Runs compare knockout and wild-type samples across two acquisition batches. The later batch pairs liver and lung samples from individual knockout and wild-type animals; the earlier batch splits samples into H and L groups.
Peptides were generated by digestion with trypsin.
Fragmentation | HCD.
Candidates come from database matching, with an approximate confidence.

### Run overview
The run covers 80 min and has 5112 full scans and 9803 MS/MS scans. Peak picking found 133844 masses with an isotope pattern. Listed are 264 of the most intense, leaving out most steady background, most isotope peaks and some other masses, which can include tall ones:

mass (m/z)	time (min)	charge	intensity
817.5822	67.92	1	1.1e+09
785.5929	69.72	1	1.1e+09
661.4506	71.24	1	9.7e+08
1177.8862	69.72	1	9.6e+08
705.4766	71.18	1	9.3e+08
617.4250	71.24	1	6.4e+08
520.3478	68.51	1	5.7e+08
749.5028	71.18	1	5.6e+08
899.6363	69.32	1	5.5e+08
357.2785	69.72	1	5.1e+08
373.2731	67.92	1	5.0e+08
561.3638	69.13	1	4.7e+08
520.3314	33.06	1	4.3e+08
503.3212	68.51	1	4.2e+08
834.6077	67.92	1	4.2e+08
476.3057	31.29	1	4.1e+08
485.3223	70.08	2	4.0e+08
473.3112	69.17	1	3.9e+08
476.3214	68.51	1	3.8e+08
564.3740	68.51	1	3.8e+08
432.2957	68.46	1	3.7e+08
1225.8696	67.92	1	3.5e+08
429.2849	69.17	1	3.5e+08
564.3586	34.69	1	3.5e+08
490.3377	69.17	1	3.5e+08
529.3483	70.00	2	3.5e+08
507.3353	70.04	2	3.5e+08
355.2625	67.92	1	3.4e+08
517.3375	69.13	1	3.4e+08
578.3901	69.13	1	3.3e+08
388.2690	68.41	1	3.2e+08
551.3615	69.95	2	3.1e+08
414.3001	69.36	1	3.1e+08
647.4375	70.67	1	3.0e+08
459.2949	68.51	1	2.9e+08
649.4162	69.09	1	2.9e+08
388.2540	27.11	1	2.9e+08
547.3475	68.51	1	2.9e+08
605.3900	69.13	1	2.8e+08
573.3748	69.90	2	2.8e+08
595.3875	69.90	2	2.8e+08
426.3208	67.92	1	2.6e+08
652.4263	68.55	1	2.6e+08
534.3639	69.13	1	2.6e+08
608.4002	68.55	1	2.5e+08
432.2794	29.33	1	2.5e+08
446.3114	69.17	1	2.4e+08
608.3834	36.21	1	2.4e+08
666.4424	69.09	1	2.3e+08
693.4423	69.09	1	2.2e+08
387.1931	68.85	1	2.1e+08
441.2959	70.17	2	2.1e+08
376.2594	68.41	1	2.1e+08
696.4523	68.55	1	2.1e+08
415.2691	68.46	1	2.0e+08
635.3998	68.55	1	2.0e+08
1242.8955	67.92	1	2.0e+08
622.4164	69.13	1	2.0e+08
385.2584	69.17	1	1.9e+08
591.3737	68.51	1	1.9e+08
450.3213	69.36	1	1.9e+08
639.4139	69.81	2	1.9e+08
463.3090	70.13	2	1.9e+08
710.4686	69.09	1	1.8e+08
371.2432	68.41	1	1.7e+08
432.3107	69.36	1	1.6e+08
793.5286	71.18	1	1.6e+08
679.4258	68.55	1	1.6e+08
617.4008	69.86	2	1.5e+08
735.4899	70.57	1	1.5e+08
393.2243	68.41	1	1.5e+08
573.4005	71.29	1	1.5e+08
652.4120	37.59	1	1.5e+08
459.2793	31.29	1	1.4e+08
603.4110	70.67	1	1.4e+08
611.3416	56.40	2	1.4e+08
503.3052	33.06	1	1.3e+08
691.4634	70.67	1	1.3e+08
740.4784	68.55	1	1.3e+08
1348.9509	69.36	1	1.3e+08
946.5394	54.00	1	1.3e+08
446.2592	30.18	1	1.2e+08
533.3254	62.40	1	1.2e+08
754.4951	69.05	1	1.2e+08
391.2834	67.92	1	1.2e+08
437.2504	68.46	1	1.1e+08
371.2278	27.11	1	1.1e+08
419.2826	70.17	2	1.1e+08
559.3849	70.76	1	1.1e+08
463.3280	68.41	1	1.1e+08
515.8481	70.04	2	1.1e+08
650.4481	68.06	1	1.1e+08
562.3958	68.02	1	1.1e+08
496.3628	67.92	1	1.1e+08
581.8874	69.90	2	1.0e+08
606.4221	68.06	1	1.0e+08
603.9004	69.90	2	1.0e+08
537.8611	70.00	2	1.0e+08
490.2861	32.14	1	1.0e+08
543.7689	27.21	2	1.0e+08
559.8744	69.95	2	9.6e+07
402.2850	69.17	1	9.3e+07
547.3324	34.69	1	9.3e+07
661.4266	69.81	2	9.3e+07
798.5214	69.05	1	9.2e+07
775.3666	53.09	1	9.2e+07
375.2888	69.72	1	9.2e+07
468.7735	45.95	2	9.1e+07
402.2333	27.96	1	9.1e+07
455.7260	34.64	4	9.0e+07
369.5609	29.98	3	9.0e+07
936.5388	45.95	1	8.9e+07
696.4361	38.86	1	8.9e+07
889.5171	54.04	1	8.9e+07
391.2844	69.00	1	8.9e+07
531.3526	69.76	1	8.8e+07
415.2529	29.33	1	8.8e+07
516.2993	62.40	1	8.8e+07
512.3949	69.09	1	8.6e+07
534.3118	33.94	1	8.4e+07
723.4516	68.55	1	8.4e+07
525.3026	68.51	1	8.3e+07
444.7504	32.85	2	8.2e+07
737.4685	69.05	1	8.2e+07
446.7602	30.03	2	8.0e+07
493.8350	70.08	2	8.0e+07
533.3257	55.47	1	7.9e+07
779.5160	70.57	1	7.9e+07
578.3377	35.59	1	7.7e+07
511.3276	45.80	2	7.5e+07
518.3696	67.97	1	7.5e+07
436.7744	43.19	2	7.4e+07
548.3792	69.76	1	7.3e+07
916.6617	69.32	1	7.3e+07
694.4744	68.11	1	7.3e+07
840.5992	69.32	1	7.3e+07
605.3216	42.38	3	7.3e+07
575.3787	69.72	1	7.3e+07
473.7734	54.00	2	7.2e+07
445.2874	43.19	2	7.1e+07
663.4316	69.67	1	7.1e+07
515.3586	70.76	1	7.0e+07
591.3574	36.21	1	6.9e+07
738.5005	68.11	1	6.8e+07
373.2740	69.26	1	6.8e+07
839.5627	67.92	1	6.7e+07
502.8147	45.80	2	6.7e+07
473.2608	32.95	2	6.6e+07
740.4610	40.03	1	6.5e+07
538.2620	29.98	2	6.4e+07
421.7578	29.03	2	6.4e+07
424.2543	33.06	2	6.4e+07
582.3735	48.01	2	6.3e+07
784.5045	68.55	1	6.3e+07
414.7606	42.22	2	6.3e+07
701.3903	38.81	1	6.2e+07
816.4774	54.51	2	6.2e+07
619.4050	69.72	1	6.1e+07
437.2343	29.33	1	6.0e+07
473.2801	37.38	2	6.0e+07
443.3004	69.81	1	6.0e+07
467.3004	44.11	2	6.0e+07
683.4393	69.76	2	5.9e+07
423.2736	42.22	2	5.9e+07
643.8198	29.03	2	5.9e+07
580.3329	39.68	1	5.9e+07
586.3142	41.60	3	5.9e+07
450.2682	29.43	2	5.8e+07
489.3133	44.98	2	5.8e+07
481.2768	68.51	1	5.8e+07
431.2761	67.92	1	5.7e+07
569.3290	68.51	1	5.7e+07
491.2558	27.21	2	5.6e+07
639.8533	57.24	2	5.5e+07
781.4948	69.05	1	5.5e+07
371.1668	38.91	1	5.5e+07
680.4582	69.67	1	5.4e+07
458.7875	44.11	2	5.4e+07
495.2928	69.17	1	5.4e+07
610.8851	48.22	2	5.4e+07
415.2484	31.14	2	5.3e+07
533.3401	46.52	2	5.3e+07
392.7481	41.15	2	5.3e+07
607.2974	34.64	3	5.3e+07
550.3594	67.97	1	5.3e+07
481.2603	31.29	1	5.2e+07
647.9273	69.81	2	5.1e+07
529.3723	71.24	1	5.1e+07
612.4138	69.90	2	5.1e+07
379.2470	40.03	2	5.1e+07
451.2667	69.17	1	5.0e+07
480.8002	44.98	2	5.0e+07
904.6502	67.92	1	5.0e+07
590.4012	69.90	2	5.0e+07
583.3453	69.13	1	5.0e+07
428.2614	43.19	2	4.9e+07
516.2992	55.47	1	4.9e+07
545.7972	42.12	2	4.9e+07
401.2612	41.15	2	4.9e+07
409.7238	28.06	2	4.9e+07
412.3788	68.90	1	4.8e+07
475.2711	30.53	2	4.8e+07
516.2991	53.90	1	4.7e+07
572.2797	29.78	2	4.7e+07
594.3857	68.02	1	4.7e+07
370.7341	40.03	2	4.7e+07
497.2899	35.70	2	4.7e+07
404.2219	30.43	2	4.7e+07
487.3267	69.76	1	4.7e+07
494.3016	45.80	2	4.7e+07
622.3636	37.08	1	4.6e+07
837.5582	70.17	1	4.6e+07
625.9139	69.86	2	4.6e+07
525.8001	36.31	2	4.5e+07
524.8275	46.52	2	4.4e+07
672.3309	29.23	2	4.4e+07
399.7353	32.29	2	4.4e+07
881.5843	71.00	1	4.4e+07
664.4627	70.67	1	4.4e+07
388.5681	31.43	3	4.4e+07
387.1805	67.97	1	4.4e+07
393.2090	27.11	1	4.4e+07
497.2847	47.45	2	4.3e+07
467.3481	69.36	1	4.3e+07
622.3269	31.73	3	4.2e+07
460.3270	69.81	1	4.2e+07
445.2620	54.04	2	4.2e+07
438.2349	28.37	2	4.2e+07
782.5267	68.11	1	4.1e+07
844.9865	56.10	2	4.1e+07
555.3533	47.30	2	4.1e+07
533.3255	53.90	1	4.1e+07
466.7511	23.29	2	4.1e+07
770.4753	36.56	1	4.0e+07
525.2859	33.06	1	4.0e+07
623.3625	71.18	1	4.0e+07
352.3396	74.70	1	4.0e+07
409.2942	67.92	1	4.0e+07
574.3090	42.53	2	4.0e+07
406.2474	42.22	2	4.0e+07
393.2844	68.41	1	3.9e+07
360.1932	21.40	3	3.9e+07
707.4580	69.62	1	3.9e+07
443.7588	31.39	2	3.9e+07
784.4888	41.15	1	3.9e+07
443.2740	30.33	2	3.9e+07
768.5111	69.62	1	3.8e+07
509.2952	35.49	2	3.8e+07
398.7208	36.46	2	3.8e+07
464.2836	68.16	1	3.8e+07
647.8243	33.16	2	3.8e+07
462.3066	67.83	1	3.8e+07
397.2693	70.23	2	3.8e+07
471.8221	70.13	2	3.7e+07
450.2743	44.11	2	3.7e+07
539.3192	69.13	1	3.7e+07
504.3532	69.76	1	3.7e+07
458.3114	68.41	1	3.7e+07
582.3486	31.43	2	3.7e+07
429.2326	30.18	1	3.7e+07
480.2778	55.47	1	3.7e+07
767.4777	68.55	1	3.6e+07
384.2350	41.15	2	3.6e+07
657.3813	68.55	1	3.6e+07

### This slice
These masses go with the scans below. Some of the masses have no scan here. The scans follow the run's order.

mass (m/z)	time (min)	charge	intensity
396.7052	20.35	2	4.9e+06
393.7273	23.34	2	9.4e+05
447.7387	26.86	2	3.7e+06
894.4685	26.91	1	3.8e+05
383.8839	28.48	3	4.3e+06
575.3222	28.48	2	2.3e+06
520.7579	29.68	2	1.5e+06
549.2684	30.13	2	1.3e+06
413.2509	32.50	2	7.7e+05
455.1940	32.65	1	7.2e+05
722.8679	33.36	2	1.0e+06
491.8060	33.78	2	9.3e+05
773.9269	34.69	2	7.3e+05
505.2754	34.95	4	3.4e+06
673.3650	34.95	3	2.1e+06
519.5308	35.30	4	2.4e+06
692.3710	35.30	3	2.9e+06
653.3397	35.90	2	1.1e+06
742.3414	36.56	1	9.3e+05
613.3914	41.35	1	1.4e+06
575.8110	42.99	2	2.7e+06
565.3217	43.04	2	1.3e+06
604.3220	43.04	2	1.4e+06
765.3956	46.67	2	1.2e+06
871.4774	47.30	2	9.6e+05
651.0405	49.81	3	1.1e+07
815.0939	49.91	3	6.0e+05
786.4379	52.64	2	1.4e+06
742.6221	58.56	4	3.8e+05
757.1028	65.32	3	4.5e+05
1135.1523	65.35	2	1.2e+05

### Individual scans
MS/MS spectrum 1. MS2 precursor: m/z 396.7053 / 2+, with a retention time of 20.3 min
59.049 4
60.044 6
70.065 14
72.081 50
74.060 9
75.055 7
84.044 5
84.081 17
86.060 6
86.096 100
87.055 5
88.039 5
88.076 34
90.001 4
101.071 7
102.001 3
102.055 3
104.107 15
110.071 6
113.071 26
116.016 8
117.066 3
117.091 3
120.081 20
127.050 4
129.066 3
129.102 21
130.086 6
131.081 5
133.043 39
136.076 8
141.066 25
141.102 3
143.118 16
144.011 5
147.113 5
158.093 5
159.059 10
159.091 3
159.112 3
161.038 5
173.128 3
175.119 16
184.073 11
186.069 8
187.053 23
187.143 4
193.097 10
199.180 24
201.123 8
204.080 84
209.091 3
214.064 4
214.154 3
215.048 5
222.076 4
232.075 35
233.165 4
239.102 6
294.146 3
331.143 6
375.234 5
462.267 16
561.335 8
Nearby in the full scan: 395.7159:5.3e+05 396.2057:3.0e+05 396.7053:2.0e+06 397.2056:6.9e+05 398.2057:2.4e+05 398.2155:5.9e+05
Assigned peaks: -
Potential peptides: unknown

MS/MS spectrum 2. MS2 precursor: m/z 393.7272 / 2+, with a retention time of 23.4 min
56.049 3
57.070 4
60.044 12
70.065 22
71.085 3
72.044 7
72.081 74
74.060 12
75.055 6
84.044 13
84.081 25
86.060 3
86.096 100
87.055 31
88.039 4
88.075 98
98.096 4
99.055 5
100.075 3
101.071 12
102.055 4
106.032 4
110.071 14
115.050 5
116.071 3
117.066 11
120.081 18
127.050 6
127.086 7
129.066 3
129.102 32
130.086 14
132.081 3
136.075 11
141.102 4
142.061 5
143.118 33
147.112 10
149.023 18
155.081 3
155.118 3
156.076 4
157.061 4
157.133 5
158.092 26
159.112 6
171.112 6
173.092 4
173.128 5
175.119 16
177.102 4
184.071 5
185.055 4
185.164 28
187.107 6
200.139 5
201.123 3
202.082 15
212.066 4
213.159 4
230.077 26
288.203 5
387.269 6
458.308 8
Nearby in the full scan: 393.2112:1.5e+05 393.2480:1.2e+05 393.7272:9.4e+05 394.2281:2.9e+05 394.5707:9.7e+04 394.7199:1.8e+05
Assigned peaks: 175.119 y1 +R; 288.203 y2 +I; 387.269 y3 +V; 458.308 y4 +A; 115.050 b1 +[+57.0215]-G; 230.077 b2 +D; 158.092 y1-NH3; 212.066 b2-H2O; 87.055 a1; 202.082 a2; 72.081 immonium V; 86.096 immonium L/I; 88.039 immonium D
Potential peptides:
1. [+57.0215]-GDVAVIR: fair
2. GD[+57.0215]VAVIR: speculative
Localization is not certain.

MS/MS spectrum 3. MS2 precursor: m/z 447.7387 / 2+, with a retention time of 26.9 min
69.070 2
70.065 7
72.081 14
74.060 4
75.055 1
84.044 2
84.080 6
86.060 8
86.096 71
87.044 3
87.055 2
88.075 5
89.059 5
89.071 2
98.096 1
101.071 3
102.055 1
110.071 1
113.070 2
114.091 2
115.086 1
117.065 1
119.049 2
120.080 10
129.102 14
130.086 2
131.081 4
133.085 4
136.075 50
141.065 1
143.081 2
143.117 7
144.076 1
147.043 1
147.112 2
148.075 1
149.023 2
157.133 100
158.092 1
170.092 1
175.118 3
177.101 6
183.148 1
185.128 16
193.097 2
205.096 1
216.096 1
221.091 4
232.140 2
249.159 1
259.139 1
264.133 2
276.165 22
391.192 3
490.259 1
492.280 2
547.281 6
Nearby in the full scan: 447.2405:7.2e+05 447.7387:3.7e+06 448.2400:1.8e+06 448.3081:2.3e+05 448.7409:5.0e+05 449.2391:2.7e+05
Assigned peaks: 175.118 y1 +R; 276.165 y2 +T; 391.192 y3 +D; 490.259 y4 +V; 547.281 y5 +G; 185.128 b2 +AI; 158.092 y1-NH3; 259.139 y2-NH3; 157.133 a2; 193.097 int YG-CO; 221.091 int YG; 72.081 immonium V; 74.060 immonium T; 86.096 immonium L/I; 136.075 immonium Y
Potential peptides:
1. AIYGVDTR: firm

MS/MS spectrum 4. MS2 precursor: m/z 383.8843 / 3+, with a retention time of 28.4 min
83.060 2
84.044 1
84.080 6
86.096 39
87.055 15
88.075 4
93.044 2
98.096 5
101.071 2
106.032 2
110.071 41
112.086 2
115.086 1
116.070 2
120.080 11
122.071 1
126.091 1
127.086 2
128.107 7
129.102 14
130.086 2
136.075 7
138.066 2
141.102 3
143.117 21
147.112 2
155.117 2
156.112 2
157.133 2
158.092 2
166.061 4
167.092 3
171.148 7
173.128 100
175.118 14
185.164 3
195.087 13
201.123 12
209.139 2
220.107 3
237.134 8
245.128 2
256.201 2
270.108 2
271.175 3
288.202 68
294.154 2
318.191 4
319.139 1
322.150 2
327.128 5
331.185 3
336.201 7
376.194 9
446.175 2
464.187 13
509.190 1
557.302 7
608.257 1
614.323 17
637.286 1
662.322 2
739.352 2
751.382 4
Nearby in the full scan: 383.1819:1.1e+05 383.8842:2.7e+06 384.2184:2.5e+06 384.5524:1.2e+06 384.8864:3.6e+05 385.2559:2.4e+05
Assigned peaks: 175.118 y1 +R; 288.202 y2 +I; 557.302 y5 +PGD; 614.323 y6 +G; 751.382 y7 +H; 376.194 y7^2+; 201.123 b2 +SL; 158.092 y1-NH3; 271.175 y2-NH3; 173.128 a2; 167.092 int HG-CO; 195.087 int HG; 209.139 int VH-CO; 237.134 int VH; 270.108 int PGD; 294.154 int VHG; 327.128 int GPGD; 336.201 int VVH; 86.096 immonium L/I; 110.071 immonium H; 112.086 immonium R-NH3
Potential peptides:
1. SLVVHGPGDIR: good

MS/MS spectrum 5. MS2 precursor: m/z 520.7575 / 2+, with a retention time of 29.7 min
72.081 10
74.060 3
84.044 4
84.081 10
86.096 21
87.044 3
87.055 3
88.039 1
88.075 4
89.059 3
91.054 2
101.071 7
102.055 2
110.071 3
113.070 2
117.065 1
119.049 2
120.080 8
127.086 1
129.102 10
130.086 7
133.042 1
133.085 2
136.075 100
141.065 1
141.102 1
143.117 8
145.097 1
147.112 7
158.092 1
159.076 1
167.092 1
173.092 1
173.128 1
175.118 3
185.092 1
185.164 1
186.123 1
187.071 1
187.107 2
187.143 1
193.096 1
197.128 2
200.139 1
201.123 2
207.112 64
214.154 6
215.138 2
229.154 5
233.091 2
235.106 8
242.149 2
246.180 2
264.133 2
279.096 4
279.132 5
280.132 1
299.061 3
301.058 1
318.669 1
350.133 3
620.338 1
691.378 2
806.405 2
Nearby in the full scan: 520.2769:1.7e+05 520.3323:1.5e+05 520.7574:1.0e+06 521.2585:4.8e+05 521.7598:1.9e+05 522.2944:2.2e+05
Assigned peaks: 147.112 y1 +K; 246.180 y2 +V; 620.338 y5 +TC[+57.0215]L; 691.378 y6 +A; 806.405 y7 +D; 235.106 b2 +AY; 350.133 b3 +D; 129.102 y1-H2O; 130.086 y1-NH3; 229.154 y2-NH3; 207.112 a2; 145.097 int AT-CO; 159.076 int DA-CO; 173.092 int AT; 187.071 int DA; 279.096 int YD; 72.081 immonium V; 74.060 immonium T; 84.081 immonium K-NH3; 86.096 immonium L/I; 88.039 immonium D; 133.042 immonium C(cam); 136.075 immonium Y
Potential peptides:
1. AYDATC[+57.0215]LVK: good

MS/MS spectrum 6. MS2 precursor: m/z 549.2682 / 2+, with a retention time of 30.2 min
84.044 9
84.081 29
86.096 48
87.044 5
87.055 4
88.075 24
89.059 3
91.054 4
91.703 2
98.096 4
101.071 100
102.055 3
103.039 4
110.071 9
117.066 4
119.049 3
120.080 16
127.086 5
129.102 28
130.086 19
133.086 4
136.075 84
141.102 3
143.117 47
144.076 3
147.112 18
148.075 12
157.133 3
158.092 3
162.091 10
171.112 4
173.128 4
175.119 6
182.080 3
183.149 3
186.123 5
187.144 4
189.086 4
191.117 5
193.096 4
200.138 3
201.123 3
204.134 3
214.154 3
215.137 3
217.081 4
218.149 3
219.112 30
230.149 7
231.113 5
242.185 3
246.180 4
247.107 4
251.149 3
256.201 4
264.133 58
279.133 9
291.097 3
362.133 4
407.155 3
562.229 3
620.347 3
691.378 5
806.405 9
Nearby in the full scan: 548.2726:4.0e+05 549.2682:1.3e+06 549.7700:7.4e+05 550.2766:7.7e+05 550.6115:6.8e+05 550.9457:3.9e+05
Assigned peaks: 147.112 y1 +K; 246.180 y2 +V; 620.347 y5 +LM[+15.9949]N; 691.378 y6 +A; 407.155 b3 +DYQ; 129.102 y1-H2O; 130.086 y1-NH3; 84.044 immonium Q-NH3; 84.081 immonium K-NH3; 86.096 immonium L/I; 87.055 immonium N; 101.071 immonium Q; 136.075 immonium Y
Potential peptides:
1. DYQALM[+15.9949]NVK: speculative
2. [+57.0215]-AYDATC[+57.0215]LVK: speculative
Another sequence also explains some of the peaks.

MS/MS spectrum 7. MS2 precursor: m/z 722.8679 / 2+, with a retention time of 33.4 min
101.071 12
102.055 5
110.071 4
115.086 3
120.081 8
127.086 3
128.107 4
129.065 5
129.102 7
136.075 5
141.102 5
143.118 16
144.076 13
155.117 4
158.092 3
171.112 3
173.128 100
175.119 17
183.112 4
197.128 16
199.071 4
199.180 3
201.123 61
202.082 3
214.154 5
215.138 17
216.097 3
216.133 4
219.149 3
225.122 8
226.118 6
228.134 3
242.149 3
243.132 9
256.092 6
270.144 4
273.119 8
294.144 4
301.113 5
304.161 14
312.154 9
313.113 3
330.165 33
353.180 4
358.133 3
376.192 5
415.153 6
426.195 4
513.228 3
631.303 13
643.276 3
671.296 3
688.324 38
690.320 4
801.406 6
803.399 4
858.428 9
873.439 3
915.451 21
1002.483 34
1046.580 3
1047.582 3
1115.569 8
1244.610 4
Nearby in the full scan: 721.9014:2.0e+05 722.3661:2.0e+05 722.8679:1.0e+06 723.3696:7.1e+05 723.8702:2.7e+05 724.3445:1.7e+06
Assigned peaks: 175.119 y1 +R; 304.161 y2 +E; 631.303 y5 +PTE; 688.324 y6 +G; 801.406 y7 +L; 858.428 y8 +G; 915.451 y9 +G; 1002.483 y10 +S; 1115.569 y11 +I; 1244.610 y12 +E; 201.123 b2 +SI; 330.165 b3 +E; 158.092 y1-NH3; 671.296 y6-NH3; 183.112 b2-H2O; 312.154 b3-H2O; 173.128 a2; 143.118 int GL-CO; 171.112 int GL; 202.082 int SGG; 215.138 int IE-CO; 225.122 int IE-H2O; 228.134 int GGL; 243.132 int IE; 102.055 immonium E
Potential peptides:
1. SIEISGGLGPTEER: firm

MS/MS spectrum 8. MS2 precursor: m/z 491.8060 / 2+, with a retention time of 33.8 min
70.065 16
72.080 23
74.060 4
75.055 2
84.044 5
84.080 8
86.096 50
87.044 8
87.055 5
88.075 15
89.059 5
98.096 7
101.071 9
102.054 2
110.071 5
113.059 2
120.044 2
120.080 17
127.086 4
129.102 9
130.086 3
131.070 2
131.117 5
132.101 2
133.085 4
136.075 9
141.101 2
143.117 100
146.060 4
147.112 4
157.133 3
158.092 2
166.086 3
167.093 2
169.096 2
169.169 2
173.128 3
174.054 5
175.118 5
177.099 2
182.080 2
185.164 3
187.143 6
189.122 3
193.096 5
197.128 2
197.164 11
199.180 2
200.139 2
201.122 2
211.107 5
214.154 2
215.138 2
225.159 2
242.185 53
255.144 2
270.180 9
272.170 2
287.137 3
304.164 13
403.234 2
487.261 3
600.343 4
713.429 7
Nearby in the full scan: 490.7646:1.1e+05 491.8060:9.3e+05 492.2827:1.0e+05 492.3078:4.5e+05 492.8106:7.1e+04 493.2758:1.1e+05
Assigned peaks: 175.118 y1 +R; 272.170 y2 +P; 487.261 y4 +NT; 600.343 y5 +I; 713.429 y6 +L; 270.180 b2 +[+57.0215]-LV; 158.092 y1-NH3; 255.144 y2-NH3; 143.117 a1; 242.185 a2; 70.065 immonium P; 72.080 immonium V; 74.060 immonium T; 86.096 immonium L/I; 87.055 immonium N
Potential peptides:
1. [+57.0215]-LVLINTPR: tentative

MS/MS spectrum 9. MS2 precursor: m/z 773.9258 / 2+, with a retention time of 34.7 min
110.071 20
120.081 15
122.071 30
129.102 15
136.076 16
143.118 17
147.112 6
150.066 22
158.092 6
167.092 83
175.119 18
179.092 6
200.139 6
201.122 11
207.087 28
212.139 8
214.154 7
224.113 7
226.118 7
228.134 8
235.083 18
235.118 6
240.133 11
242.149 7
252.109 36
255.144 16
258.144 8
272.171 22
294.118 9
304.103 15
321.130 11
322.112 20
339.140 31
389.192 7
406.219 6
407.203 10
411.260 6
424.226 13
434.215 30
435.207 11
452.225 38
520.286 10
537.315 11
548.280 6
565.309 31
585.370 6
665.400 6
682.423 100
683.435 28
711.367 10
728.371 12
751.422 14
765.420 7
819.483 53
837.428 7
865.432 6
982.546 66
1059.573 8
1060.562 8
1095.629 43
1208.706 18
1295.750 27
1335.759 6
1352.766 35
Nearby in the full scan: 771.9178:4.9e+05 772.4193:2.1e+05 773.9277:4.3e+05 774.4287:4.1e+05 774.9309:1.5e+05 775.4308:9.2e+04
Assigned peaks: 175.119 y1 +R; 272.171 y2 +P; 585.370 y5 +SLL; 682.423 y6 +P; 819.483 y7 +H; 982.546 y8 +Y; 1095.629 y9 +I; 1208.706 y10 +I; 1295.750 y11 +S; 1352.766 y12 +G; 252.109 b2 +[+57.0215]-HG; 339.140 b3 +S; 452.225 b4 +I; 565.309 b5 +I; 728.371 b6 +Y; 865.432 b7 +H; 158.092 y1-NH3; 255.144 y2-NH3; 665.400 y6-NH3; 321.130 b3-H2O; 434.215 b4-H2O; 167.092 a1; 224.113 a2; 424.226 a4; 537.315 a5; 765.420 prec-NH3^2+; 201.122 int SI; 235.118 int HP; 240.133 int GSI-H2O; 258.144 int GSI; 411.260 int PSLL; 110.071 immonium H; 136.076 immonium Y
Potential peptides:
1. [+57.0215]-HGSIIYHPSLLPR: fair
2. H[+57.0215]GSIIYHPSLLPR: speculative
3. [+57.0215]-HGSIIYHPSILPR: speculative

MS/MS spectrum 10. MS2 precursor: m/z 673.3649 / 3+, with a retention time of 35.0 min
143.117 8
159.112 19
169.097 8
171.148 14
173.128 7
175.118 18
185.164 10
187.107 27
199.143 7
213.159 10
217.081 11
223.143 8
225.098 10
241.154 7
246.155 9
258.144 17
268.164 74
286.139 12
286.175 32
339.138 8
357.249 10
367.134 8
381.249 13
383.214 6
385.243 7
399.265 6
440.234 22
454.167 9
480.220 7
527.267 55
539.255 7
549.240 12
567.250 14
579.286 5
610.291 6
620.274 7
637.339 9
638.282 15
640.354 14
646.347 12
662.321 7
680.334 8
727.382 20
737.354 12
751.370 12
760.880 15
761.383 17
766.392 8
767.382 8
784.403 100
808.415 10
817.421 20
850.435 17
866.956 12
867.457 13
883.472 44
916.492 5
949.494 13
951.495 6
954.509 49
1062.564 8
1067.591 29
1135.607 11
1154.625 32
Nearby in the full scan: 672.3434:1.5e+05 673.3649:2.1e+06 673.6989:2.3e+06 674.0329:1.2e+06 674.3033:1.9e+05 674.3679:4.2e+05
Assigned peaks: 175.118 y1 +R; 246.155 y2 +A; 383.214 y3 +H; 440.234 y4 +G; 527.267 y5 +S; 640.354 y6 +I; 727.382 y7 +S; 784.403 y8 +G; 883.472 y9 +V; 954.509 y10 +A; 1067.591 y11 +L; 1154.625 y12 +S; 760.880 y16^2+; 817.421 y17^2+ +L; 866.956 y18^2+ +V; 916.492 y19^2+ +V; 187.107 b2 +VS; 286.175 b3 +V; 385.243 b4 +V; 951.495 b10; 1135.607 b12 +LA; 646.347 b14^2+ +VG; 766.392 y8-H2O; 767.382 y8-NH3; 808.415 y17-H2O^2+; 169.097 b2-H2O; 268.164 b3-H2O; 159.112 a2; 357.249 a4; 171.148 int VV-CO; 185.164 int VL-CO; 199.143 int VV; 213.159 int VL; 225.098 int HS; 258.144 int GSI; 367.134 int GGDH; 761.383 y16^2+ iso1; 867.457 y18^2+ iso1
Potential peptides:
1. VSVVLGGDHSLAVGSISGHAR: firm

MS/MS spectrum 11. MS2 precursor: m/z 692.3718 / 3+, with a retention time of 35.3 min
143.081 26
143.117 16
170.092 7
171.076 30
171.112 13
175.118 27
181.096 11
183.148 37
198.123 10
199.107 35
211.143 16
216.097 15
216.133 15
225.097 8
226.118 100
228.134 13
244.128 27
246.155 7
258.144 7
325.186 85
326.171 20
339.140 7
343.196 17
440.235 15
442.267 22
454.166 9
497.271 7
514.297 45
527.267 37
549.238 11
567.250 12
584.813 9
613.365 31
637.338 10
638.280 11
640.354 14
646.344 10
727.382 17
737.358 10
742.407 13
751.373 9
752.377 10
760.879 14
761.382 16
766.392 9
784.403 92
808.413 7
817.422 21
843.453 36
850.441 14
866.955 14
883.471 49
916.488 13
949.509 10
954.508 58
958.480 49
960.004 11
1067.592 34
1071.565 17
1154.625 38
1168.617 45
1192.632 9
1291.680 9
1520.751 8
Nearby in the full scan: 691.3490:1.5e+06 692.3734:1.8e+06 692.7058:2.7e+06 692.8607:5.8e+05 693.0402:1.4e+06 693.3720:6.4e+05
Compared with scan 10, the neutral mass is about 57.02 Da heavier. Shared peaks include that scan's y9, y10, y11, y12, y16^2+, y17^2+, y18^2+ and y19^2+. Shifted by that mass: scan 10's b2 to 244.128, b3 to 343.196, b4 to 442.267, b12 to 1192.632.
Assigned peaks: 175.118 y1 +R; 246.155 y2 +A; 440.235 y4 +GH; 527.267 y5 +S; 640.354 y6 +I; 727.382 y7 +S; 784.403 y8 +G; 883.471 y9 +V; 954.508 y10 +A; 1067.592 y11 +L; 1154.625 y12 +S; 1520.751 y16; 760.879 y16^2+; 817.422 y17^2+ +L; 866.955 y18^2+ +V; 916.488 y19^2+ +V; 960.004 y20^2+ +S; 244.128 b2 +[+57.0215]-VS; 343.196 b3 +V; 442.267 b4 +V; 1192.632 b12; 766.392 y8-H2O; 808.413 y17-H2O^2+; 226.118 b2-H2O; 325.186 b3-H2O; 216.133 a2; 143.117 int LG-CO; 171.112 int LG; 225.097 int HS; 228.134 int LGG; 258.144 int GSI; 761.382 y16^2+ iso1
Potential peptides:
1. [+57.0215]-VSVVLGGDHSLAVGSISGHAR: good

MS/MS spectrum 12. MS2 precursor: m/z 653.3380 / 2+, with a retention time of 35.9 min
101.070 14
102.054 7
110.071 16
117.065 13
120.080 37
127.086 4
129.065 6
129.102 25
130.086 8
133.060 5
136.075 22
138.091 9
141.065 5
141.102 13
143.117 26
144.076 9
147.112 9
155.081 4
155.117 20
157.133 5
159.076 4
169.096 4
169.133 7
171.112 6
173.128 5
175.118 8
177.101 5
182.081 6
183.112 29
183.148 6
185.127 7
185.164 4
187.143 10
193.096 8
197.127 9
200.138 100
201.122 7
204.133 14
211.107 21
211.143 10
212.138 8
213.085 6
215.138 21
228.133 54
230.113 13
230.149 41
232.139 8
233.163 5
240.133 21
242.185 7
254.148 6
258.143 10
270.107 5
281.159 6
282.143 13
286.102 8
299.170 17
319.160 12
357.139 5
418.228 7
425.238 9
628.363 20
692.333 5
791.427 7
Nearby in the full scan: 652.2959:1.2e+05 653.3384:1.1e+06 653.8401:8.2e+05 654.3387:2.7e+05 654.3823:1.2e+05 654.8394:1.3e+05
Assigned peaks: 147.112 y1 +K; 204.133 y2 +G; 319.160 y3 +D; 418.228 y4 +V; 628.363 y6 +PL; 791.427 y7 +Y; 228.133 b2 +NL; 299.170 b3 +A; 129.102 y1-H2O; 130.086 y1-NH3; 211.107 b2-NH3; 281.159 b3-H2O; 282.143 b3-NH3; 200.138 a2; 425.238 int PLVD; 102.054 immonium E; 136.075 immonium Y
Potential peptides:
1. NLASEYPLVDGK: firm

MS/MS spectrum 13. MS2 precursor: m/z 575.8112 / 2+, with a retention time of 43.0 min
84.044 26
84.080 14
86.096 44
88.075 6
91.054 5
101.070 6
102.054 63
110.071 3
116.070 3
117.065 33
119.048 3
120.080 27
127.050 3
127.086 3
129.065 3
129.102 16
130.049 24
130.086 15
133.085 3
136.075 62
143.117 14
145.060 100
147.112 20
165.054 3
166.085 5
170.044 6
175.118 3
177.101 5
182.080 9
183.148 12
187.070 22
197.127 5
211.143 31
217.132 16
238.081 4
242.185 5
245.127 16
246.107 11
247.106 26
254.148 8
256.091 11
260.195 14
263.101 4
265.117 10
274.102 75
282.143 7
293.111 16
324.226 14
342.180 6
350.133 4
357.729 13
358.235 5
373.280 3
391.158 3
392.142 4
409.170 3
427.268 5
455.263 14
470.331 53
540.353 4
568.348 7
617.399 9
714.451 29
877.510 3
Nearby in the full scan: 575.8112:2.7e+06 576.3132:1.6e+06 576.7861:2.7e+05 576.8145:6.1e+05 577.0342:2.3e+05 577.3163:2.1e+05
Assigned peaks: 147.112 y1 +K; 260.195 y2 +I; 373.280 y3 +L; 470.331 y4 +P; 617.399 y5 +F; 714.451 y6 +P; 357.729 y6^2+; 877.510 y7 +Y; 145.060 b2 +SG; 274.102 b3 +E; 129.102 y1-H2O; 130.086 y1-NH3; 242.185 y2-H2O; 127.050 b2-H2O; 256.091 b3-H2O; 117.065 a2; 246.107 a3; 183.148 int PL-CO; 187.070 int GE; 211.143 int PL; 217.132 int PF-CO; 245.127 int PF; 265.117 int EY-CO; 293.111 int EY; 324.226 int PLI; 342.180 int PFP; 350.133 int GEY; 455.263 int PFPL; 568.348 int PFPLI; 84.044 immonium E-H2O; 84.080 immonium K-NH3; 86.096 immonium L/I; 102.054 immonium E; 120.080 immonium F; 136.075 immonium Y
Potential peptides:
1. SGEYPFPLIK: firm

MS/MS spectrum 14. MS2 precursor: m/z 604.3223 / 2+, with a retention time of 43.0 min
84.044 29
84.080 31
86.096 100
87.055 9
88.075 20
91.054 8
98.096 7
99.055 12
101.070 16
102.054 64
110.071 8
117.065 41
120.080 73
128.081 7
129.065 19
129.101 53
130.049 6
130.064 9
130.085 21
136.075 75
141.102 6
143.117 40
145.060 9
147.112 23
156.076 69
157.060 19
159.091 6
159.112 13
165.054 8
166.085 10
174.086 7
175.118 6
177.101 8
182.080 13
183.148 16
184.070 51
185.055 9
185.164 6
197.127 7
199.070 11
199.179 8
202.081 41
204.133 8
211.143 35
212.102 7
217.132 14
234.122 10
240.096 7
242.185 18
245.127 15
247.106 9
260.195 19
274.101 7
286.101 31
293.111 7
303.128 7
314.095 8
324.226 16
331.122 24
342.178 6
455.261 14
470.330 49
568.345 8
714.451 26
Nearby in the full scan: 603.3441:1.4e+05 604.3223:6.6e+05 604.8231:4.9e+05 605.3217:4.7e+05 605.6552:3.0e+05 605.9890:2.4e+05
Relative to scan 13, this peptide measures about 57.02 Da heavier. Recurring here: scan 13's y1, y2, y4 and y6. Moved by the same mass: that scan's b2 to 202.081, b3 to 331.122.
Assigned peaks: 147.112 y1 +K; 260.195 y2 +I; 470.330 y4 +PL; 714.451 y6 +PF; 145.060 b1 +[+57.0215]-S; 202.081 b2 +G; 331.122 b3 +E; 129.101 y1-H2O; 130.085 y1-NH3; 242.185 y2-H2O; 184.070 b2-H2O; 117.065 a1; 174.086 a2; 303.128 a3; 183.148 int PL-CO; 211.143 int PL; 217.132 int PF-CO; 245.127 int PF; 293.111 int EY; 324.226 int PLI; 342.178 int PFP; 455.261 int PFPL; 568.345 int PFPLI; 84.044 immonium E-H2O; 84.080 immonium K-NH3; 86.096 immonium L/I; 102.054 immonium E; 120.080 immonium F; 136.075 immonium Y
Potential peptides:
1. [+57.0215]-SGEYPFPLIK: good

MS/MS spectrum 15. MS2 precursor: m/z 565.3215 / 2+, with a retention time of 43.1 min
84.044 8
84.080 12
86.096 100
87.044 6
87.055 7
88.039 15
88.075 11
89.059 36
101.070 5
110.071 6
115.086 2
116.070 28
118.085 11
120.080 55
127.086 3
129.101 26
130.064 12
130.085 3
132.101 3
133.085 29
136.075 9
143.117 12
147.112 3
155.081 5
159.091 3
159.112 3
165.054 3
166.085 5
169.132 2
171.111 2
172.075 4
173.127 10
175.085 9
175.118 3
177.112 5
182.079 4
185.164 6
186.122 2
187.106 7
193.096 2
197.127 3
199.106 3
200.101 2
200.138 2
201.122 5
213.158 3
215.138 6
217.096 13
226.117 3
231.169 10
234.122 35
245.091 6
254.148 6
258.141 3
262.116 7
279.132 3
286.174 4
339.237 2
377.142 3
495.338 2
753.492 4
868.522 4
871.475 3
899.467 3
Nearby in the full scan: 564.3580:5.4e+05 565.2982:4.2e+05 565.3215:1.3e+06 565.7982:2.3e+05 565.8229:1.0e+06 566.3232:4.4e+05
Assigned peaks: -
Potential peptides: unassigned

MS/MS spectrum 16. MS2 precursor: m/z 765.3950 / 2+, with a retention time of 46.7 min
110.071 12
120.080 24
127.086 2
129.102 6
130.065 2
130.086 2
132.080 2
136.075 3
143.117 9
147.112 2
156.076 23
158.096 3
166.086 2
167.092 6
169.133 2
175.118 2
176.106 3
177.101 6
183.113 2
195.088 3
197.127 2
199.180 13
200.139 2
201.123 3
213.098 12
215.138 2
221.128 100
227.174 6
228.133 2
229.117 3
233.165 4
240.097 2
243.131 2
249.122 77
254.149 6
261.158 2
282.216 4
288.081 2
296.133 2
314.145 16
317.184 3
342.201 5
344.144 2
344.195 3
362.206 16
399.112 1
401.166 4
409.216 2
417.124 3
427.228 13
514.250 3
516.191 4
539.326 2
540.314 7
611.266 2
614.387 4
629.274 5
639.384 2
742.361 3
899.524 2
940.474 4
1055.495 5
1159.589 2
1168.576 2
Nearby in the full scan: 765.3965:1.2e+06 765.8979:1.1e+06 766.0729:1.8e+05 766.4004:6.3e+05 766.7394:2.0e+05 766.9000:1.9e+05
Assigned peaks: 156.076 y1 +H; 213.098 y2 +G; 314.145 y3 +T; 427.228 y4 +I; 540.314 y5 +I; 639.384 y6 +V; 940.474 y9 +GDE; 1055.495 y10 +D; 1168.576 y11 +L; 249.122 b2 +TF; 362.206 b3 +L; 195.088 y2-H2O; 296.133 y3-H2O; 409.216 y4-H2O; 344.195 b3-H2O; 221.128 a2; 197.127 int IT-H2O; 199.180 int LL-CO; 201.123 int LD-CO; 215.138 int IT; 227.174 int LL; 229.117 int LD; 233.165 int FL-CO; 261.158 int FL; 288.081 int DGD; 342.201 int LLD; 344.144 int DEV; 401.166 int LDGD; 417.124 int DGDE; 110.071 immonium H; 120.080 immonium F
Potential peptides:
1. TFLLDGDEVIITGH: firm

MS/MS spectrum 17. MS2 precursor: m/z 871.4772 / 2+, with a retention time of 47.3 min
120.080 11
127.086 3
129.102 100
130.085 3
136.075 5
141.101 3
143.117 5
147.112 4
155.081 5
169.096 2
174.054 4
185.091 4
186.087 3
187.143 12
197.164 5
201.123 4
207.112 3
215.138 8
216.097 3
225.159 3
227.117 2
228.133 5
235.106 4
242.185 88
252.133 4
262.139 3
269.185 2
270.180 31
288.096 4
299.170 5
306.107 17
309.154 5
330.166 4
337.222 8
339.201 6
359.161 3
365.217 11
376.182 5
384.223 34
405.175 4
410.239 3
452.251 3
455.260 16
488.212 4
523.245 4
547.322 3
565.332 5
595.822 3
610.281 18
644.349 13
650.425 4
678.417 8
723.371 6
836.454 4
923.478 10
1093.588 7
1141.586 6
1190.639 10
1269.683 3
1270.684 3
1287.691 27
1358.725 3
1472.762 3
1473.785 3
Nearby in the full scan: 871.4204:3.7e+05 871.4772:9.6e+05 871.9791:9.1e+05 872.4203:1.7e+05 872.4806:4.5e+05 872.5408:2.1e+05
Assigned peaks: 147.112 y1 +K; 262.139 y2 +D; 376.182 y3 +N; 523.245 y4 +F; 610.281 y5 +S; 723.371 y6 +I; 836.454 y7 +L; 923.478 y8 +S; 1093.588 y10 +GI; 1190.639 y11 +P; 595.822 y11^2+; 1287.691 y12 +P; 644.349 y12^2+; 1358.725 y13 +A; 1472.762 y14 +N; 270.180 b2 +[+57.0215]-VL; 384.223 b3 +N; 455.260 b4 +A; 130.085 y1-NH3; 1269.683 y12-H2O; 129.102 a1; 242.185 a2; 127.086 int PG-CO; 141.101 int AP-CO; 155.081 int PG; 169.096 int AP; 186.087 int NA; 201.123 int IS; 207.112 int SF-CO; 228.133 int LN; 235.106 int SF; 252.133 int PPG; 299.170 int LNA; 365.217 int PPGI; 452.251 int PPGIS; 565.332 int PPGISL; 120.080 immonium F; 1270.684 y12-H2O iso1
Potential peptides:
1. [+57.0215]-VLNAPPGISLISFNDK: fair

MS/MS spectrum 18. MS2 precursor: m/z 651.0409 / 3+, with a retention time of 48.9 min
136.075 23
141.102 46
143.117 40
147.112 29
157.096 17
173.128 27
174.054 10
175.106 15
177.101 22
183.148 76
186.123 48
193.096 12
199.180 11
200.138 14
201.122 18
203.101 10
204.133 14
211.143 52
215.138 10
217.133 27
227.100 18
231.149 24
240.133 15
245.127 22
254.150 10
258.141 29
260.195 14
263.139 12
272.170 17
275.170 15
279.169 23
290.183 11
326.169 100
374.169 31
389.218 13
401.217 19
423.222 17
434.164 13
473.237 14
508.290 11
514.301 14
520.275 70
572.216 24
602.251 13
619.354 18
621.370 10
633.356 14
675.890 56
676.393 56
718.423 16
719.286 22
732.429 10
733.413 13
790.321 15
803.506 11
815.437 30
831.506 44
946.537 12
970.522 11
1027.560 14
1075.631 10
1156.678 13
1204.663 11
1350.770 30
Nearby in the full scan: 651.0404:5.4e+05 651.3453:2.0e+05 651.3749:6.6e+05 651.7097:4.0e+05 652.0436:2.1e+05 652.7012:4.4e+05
Assigned peaks: 147.112 y1 +K; 423.222 y3 +FE; 520.275 y4 +P; 633.356 y5 +L; 732.429 y6 +V; 1027.560 y8 +TH[+57.0215]; 1350.770 y11 +PLI; 675.890 y11^2+; 258.141 y2-H2O; 676.393 y11^2+ iso1
Potential peptides:
1. KFPLDPLITH[+57.0215]VLPFEK: fair

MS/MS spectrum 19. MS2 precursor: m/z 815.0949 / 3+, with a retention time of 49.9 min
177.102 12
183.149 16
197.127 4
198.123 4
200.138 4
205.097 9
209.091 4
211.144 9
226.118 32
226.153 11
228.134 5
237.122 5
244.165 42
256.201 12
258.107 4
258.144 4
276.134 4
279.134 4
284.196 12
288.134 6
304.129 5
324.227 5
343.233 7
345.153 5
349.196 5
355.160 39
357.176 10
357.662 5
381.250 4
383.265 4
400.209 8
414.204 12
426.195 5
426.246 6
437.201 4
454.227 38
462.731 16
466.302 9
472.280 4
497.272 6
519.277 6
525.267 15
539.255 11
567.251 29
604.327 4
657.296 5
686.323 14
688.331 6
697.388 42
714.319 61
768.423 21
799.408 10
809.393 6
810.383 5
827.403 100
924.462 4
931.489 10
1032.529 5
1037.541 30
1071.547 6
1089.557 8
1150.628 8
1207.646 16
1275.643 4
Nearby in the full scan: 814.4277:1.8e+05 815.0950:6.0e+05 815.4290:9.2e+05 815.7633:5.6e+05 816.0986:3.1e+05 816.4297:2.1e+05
Assigned peaks: 244.165 y2 +PK; 343.233 y3 +V; 472.280 y4 +E; 697.388 y6 +PQ; 349.196 y6^2+; 768.423 y7 +A; 931.489 y8 +Y; 1032.529 y9 +T; 1089.557 y10 +G; 258.144 b2 +[+57.0215]-LS; 567.251 b5 +DGH; 714.319 b6 +F; 357.662 b6^2+; 827.403 b7 +I; 414.204 b7^2+; 924.462 b8 +P; 462.731 b8^2+; 1037.541 b9 +I; 519.277 b9^2+; 1150.628 b10 +L; 1207.646 b11 +G; 604.327 b11^2+; 226.153 y2-H2O; 1071.547 y10-H2O; 1275.643 y12-H2O; 355.160 b3-H2O; 809.393 b7-H2O; 539.255 a5; 686.323 a6; 799.408 a7; 177.102 int GF-CO; 183.149 int IP-CO; 197.127 int VP; 198.123 int PQ-CO; 205.097 int GF; 211.144 int IP; 226.118 int PQ; 258.107 int QE; 284.196 int ILG; 324.227 int IPI; 357.176 int QEV; 381.250 int PILG; 426.195 int APQE; 454.227 int PQEV
Potential peptides:
1. [+57.0215]-LSDGHFIPILGFGTYAPQEVPK: fair

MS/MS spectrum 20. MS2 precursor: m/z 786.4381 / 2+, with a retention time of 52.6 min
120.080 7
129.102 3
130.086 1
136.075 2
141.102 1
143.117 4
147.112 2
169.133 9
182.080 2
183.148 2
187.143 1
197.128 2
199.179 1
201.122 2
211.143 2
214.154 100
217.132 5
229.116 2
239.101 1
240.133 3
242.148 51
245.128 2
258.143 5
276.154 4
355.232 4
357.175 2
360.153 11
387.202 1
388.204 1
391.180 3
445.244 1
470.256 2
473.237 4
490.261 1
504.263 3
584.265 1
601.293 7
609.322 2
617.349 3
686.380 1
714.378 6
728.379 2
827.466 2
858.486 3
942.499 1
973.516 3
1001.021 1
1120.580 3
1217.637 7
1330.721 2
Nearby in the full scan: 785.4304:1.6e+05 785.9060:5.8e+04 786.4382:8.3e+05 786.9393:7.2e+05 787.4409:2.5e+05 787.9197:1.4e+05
Assigned peaks: 147.112 y1 +K; 276.154 y2 +E; 391.180 y3 +D; 504.263 y4 +I; 617.349 y5 +I; 858.486 y7 +LQ; 973.516 y8 +D; 1120.580 y9 +F; 1217.637 y10 +P; 609.322 y10^2+; 1330.721 y11 +L; 242.148 b2 +[+57.0215]-AI; 355.232 b3 +L; 714.378 b6 +PFD; 827.466 b7 +L; 129.102 y1-H2O; 130.086 y1-NH3; 258.143 y2-H2O; 728.379 y6-NH3; 214.154 a2; 686.380 a6; 183.148 int LP-CO; 201.122 int DL-CO; 211.143 int LP; 217.132 int PF-CO; 229.116 int DL; 245.128 int PF; 357.175 int DLQ; 360.153 int PFD; 470.256 int DLQI; 473.237 int LPFD; 601.293 int PFDLQ; 120.080 immonium F
Potential peptides:
1. [+57.0215]-AILPFDLQIIDEK: fair

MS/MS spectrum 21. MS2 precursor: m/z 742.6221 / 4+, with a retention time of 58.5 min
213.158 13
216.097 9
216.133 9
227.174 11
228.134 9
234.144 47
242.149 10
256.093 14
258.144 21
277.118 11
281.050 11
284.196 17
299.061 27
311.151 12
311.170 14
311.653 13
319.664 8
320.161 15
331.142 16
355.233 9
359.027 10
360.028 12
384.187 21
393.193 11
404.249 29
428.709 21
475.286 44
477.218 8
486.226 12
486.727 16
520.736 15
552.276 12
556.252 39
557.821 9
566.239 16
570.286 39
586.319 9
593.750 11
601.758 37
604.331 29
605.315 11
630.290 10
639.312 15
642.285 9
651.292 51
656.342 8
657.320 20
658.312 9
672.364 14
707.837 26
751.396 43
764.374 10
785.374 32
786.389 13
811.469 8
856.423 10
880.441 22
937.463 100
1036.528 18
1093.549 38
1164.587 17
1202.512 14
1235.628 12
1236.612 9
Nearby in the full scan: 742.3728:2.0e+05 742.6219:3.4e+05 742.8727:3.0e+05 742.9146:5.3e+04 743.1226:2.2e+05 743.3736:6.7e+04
Assigned peaks: 1036.528 y8; 1093.549 y9 +G; 213.158 b2 +IV
Potential peptides:
1. IVQLLGQC[+57.0215]DAEIFQEEGQIMPTYQR picked at isotope +1: speculative

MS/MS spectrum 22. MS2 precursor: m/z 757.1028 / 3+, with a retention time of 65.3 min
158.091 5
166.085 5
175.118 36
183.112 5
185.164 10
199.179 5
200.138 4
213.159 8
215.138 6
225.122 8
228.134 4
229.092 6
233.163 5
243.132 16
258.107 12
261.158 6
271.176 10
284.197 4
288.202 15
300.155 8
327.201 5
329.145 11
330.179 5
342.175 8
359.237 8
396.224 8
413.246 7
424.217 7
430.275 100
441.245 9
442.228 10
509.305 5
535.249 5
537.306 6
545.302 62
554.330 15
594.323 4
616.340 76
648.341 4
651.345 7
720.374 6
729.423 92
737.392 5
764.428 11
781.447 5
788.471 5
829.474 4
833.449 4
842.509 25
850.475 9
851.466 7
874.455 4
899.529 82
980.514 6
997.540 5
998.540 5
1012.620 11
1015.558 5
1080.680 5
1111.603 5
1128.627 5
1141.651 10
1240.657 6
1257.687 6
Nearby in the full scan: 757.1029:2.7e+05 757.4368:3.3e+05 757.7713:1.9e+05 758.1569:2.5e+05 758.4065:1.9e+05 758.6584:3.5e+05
Assigned peaks: 175.118 y1 +R; 288.202 y2 +I; 359.237 y3 +A; 430.275 y4 +A; 545.302 y5 +D; 616.340 y6 +A; 729.423 y7 +I; 842.509 y8 +I; 899.529 y9 +G; 1012.620 y10 +L; 1141.651 y11 +E; 213.159 b2 +IV; 327.201 b3 +N; 441.245 b4 +N; 554.330 b5 +L; 781.447 b8 +GGL; 1015.558 b10 +SF; 1128.627 b11 +L; 1257.687 b12 +E; 158.091 y1-NH3; 271.176 y2-NH3; 413.246 y4-NH3; 424.217 b4-NH3; 537.306 b5-NH3; 594.323 b6-NH3; 651.345 b7-NH3; 764.428 b8-NH3; 850.475 b9-H2O; 851.466 b9-NH3; 997.540 b10-H2O; 1111.603 b11-NH3; 1240.657 b12-NH3; 185.164 a2; 200.138 int NL-CO; 215.138 int LE-CO; 225.122 int LE-H2O; 228.134 int NL; 229.092 int NN; 233.163 int FL-CO; 243.132 int LE; 258.107 int ADA; 261.158 int FL; 284.197 int LGI; 300.155 int ELG; 329.145 int ADAA; 342.175 int NNL; 998.540 b10-H2O iso1
Potential peptides:
1. IVNNLGGLSFLELGIIADAAIR: firm

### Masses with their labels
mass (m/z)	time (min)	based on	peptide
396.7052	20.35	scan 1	not assigned
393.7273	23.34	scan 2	[+57.0215]-GDVAVIR (uncertain)
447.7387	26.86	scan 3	AIYGVDTR
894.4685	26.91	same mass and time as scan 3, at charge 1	AIYGVDTR
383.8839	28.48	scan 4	SLVVHGPGDIR
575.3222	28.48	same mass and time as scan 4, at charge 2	SLVVHGPGDIR
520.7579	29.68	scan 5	AYDATC[+57.0215]LVK
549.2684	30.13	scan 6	DYQALM[+15.9949]NVK (only a guess)
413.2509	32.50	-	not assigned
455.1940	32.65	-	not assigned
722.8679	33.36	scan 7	SIEISGGLGPTEER
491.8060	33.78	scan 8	[+57.0215]-LVLINTPR (uncertain)
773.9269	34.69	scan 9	[+57.0215]-HGSIIYHPSLLPR (site uncertain)
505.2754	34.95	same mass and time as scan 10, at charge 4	VSVVLGGDHSLAVGSISGHAR
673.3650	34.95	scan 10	VSVVLGGDHSLAVGSISGHAR
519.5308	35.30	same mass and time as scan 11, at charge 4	[+57.0215]-VSVVLGGDHSLAVGSISGHAR
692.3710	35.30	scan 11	[+57.0215]-VSVVLGGDHSLAVGSISGHAR
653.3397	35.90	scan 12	NLASEYPLVDGK
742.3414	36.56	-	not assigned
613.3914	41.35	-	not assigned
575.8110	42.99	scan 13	SGEYPFPLIK
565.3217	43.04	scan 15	not assigned
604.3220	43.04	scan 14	[+57.0215]-SGEYPFPLIK
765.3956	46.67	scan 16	TFLLDGDEVIITGH
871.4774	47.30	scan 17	[+57.0215]-VLNAPPGISLISFNDK (uncertain)
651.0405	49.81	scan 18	KFPLDPLITH[+57.0215]VLPFEK (uncertain)
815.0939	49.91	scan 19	[+57.0215]-LSDGHFIPILGFGTYAPQEVPK (uncertain)
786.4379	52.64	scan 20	[+57.0215]-AILPFDLQIIDEK (uncertain)
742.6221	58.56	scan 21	IVQLLGQC[+57.0215]DAEIFQEEGQIMPTYQR picked at isotope +1 (only a guess)
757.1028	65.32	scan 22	IVNNLGGLSFLELGIIADAAIR
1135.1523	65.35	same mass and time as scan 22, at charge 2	IVNNLGGLSFLELGIIADAAIR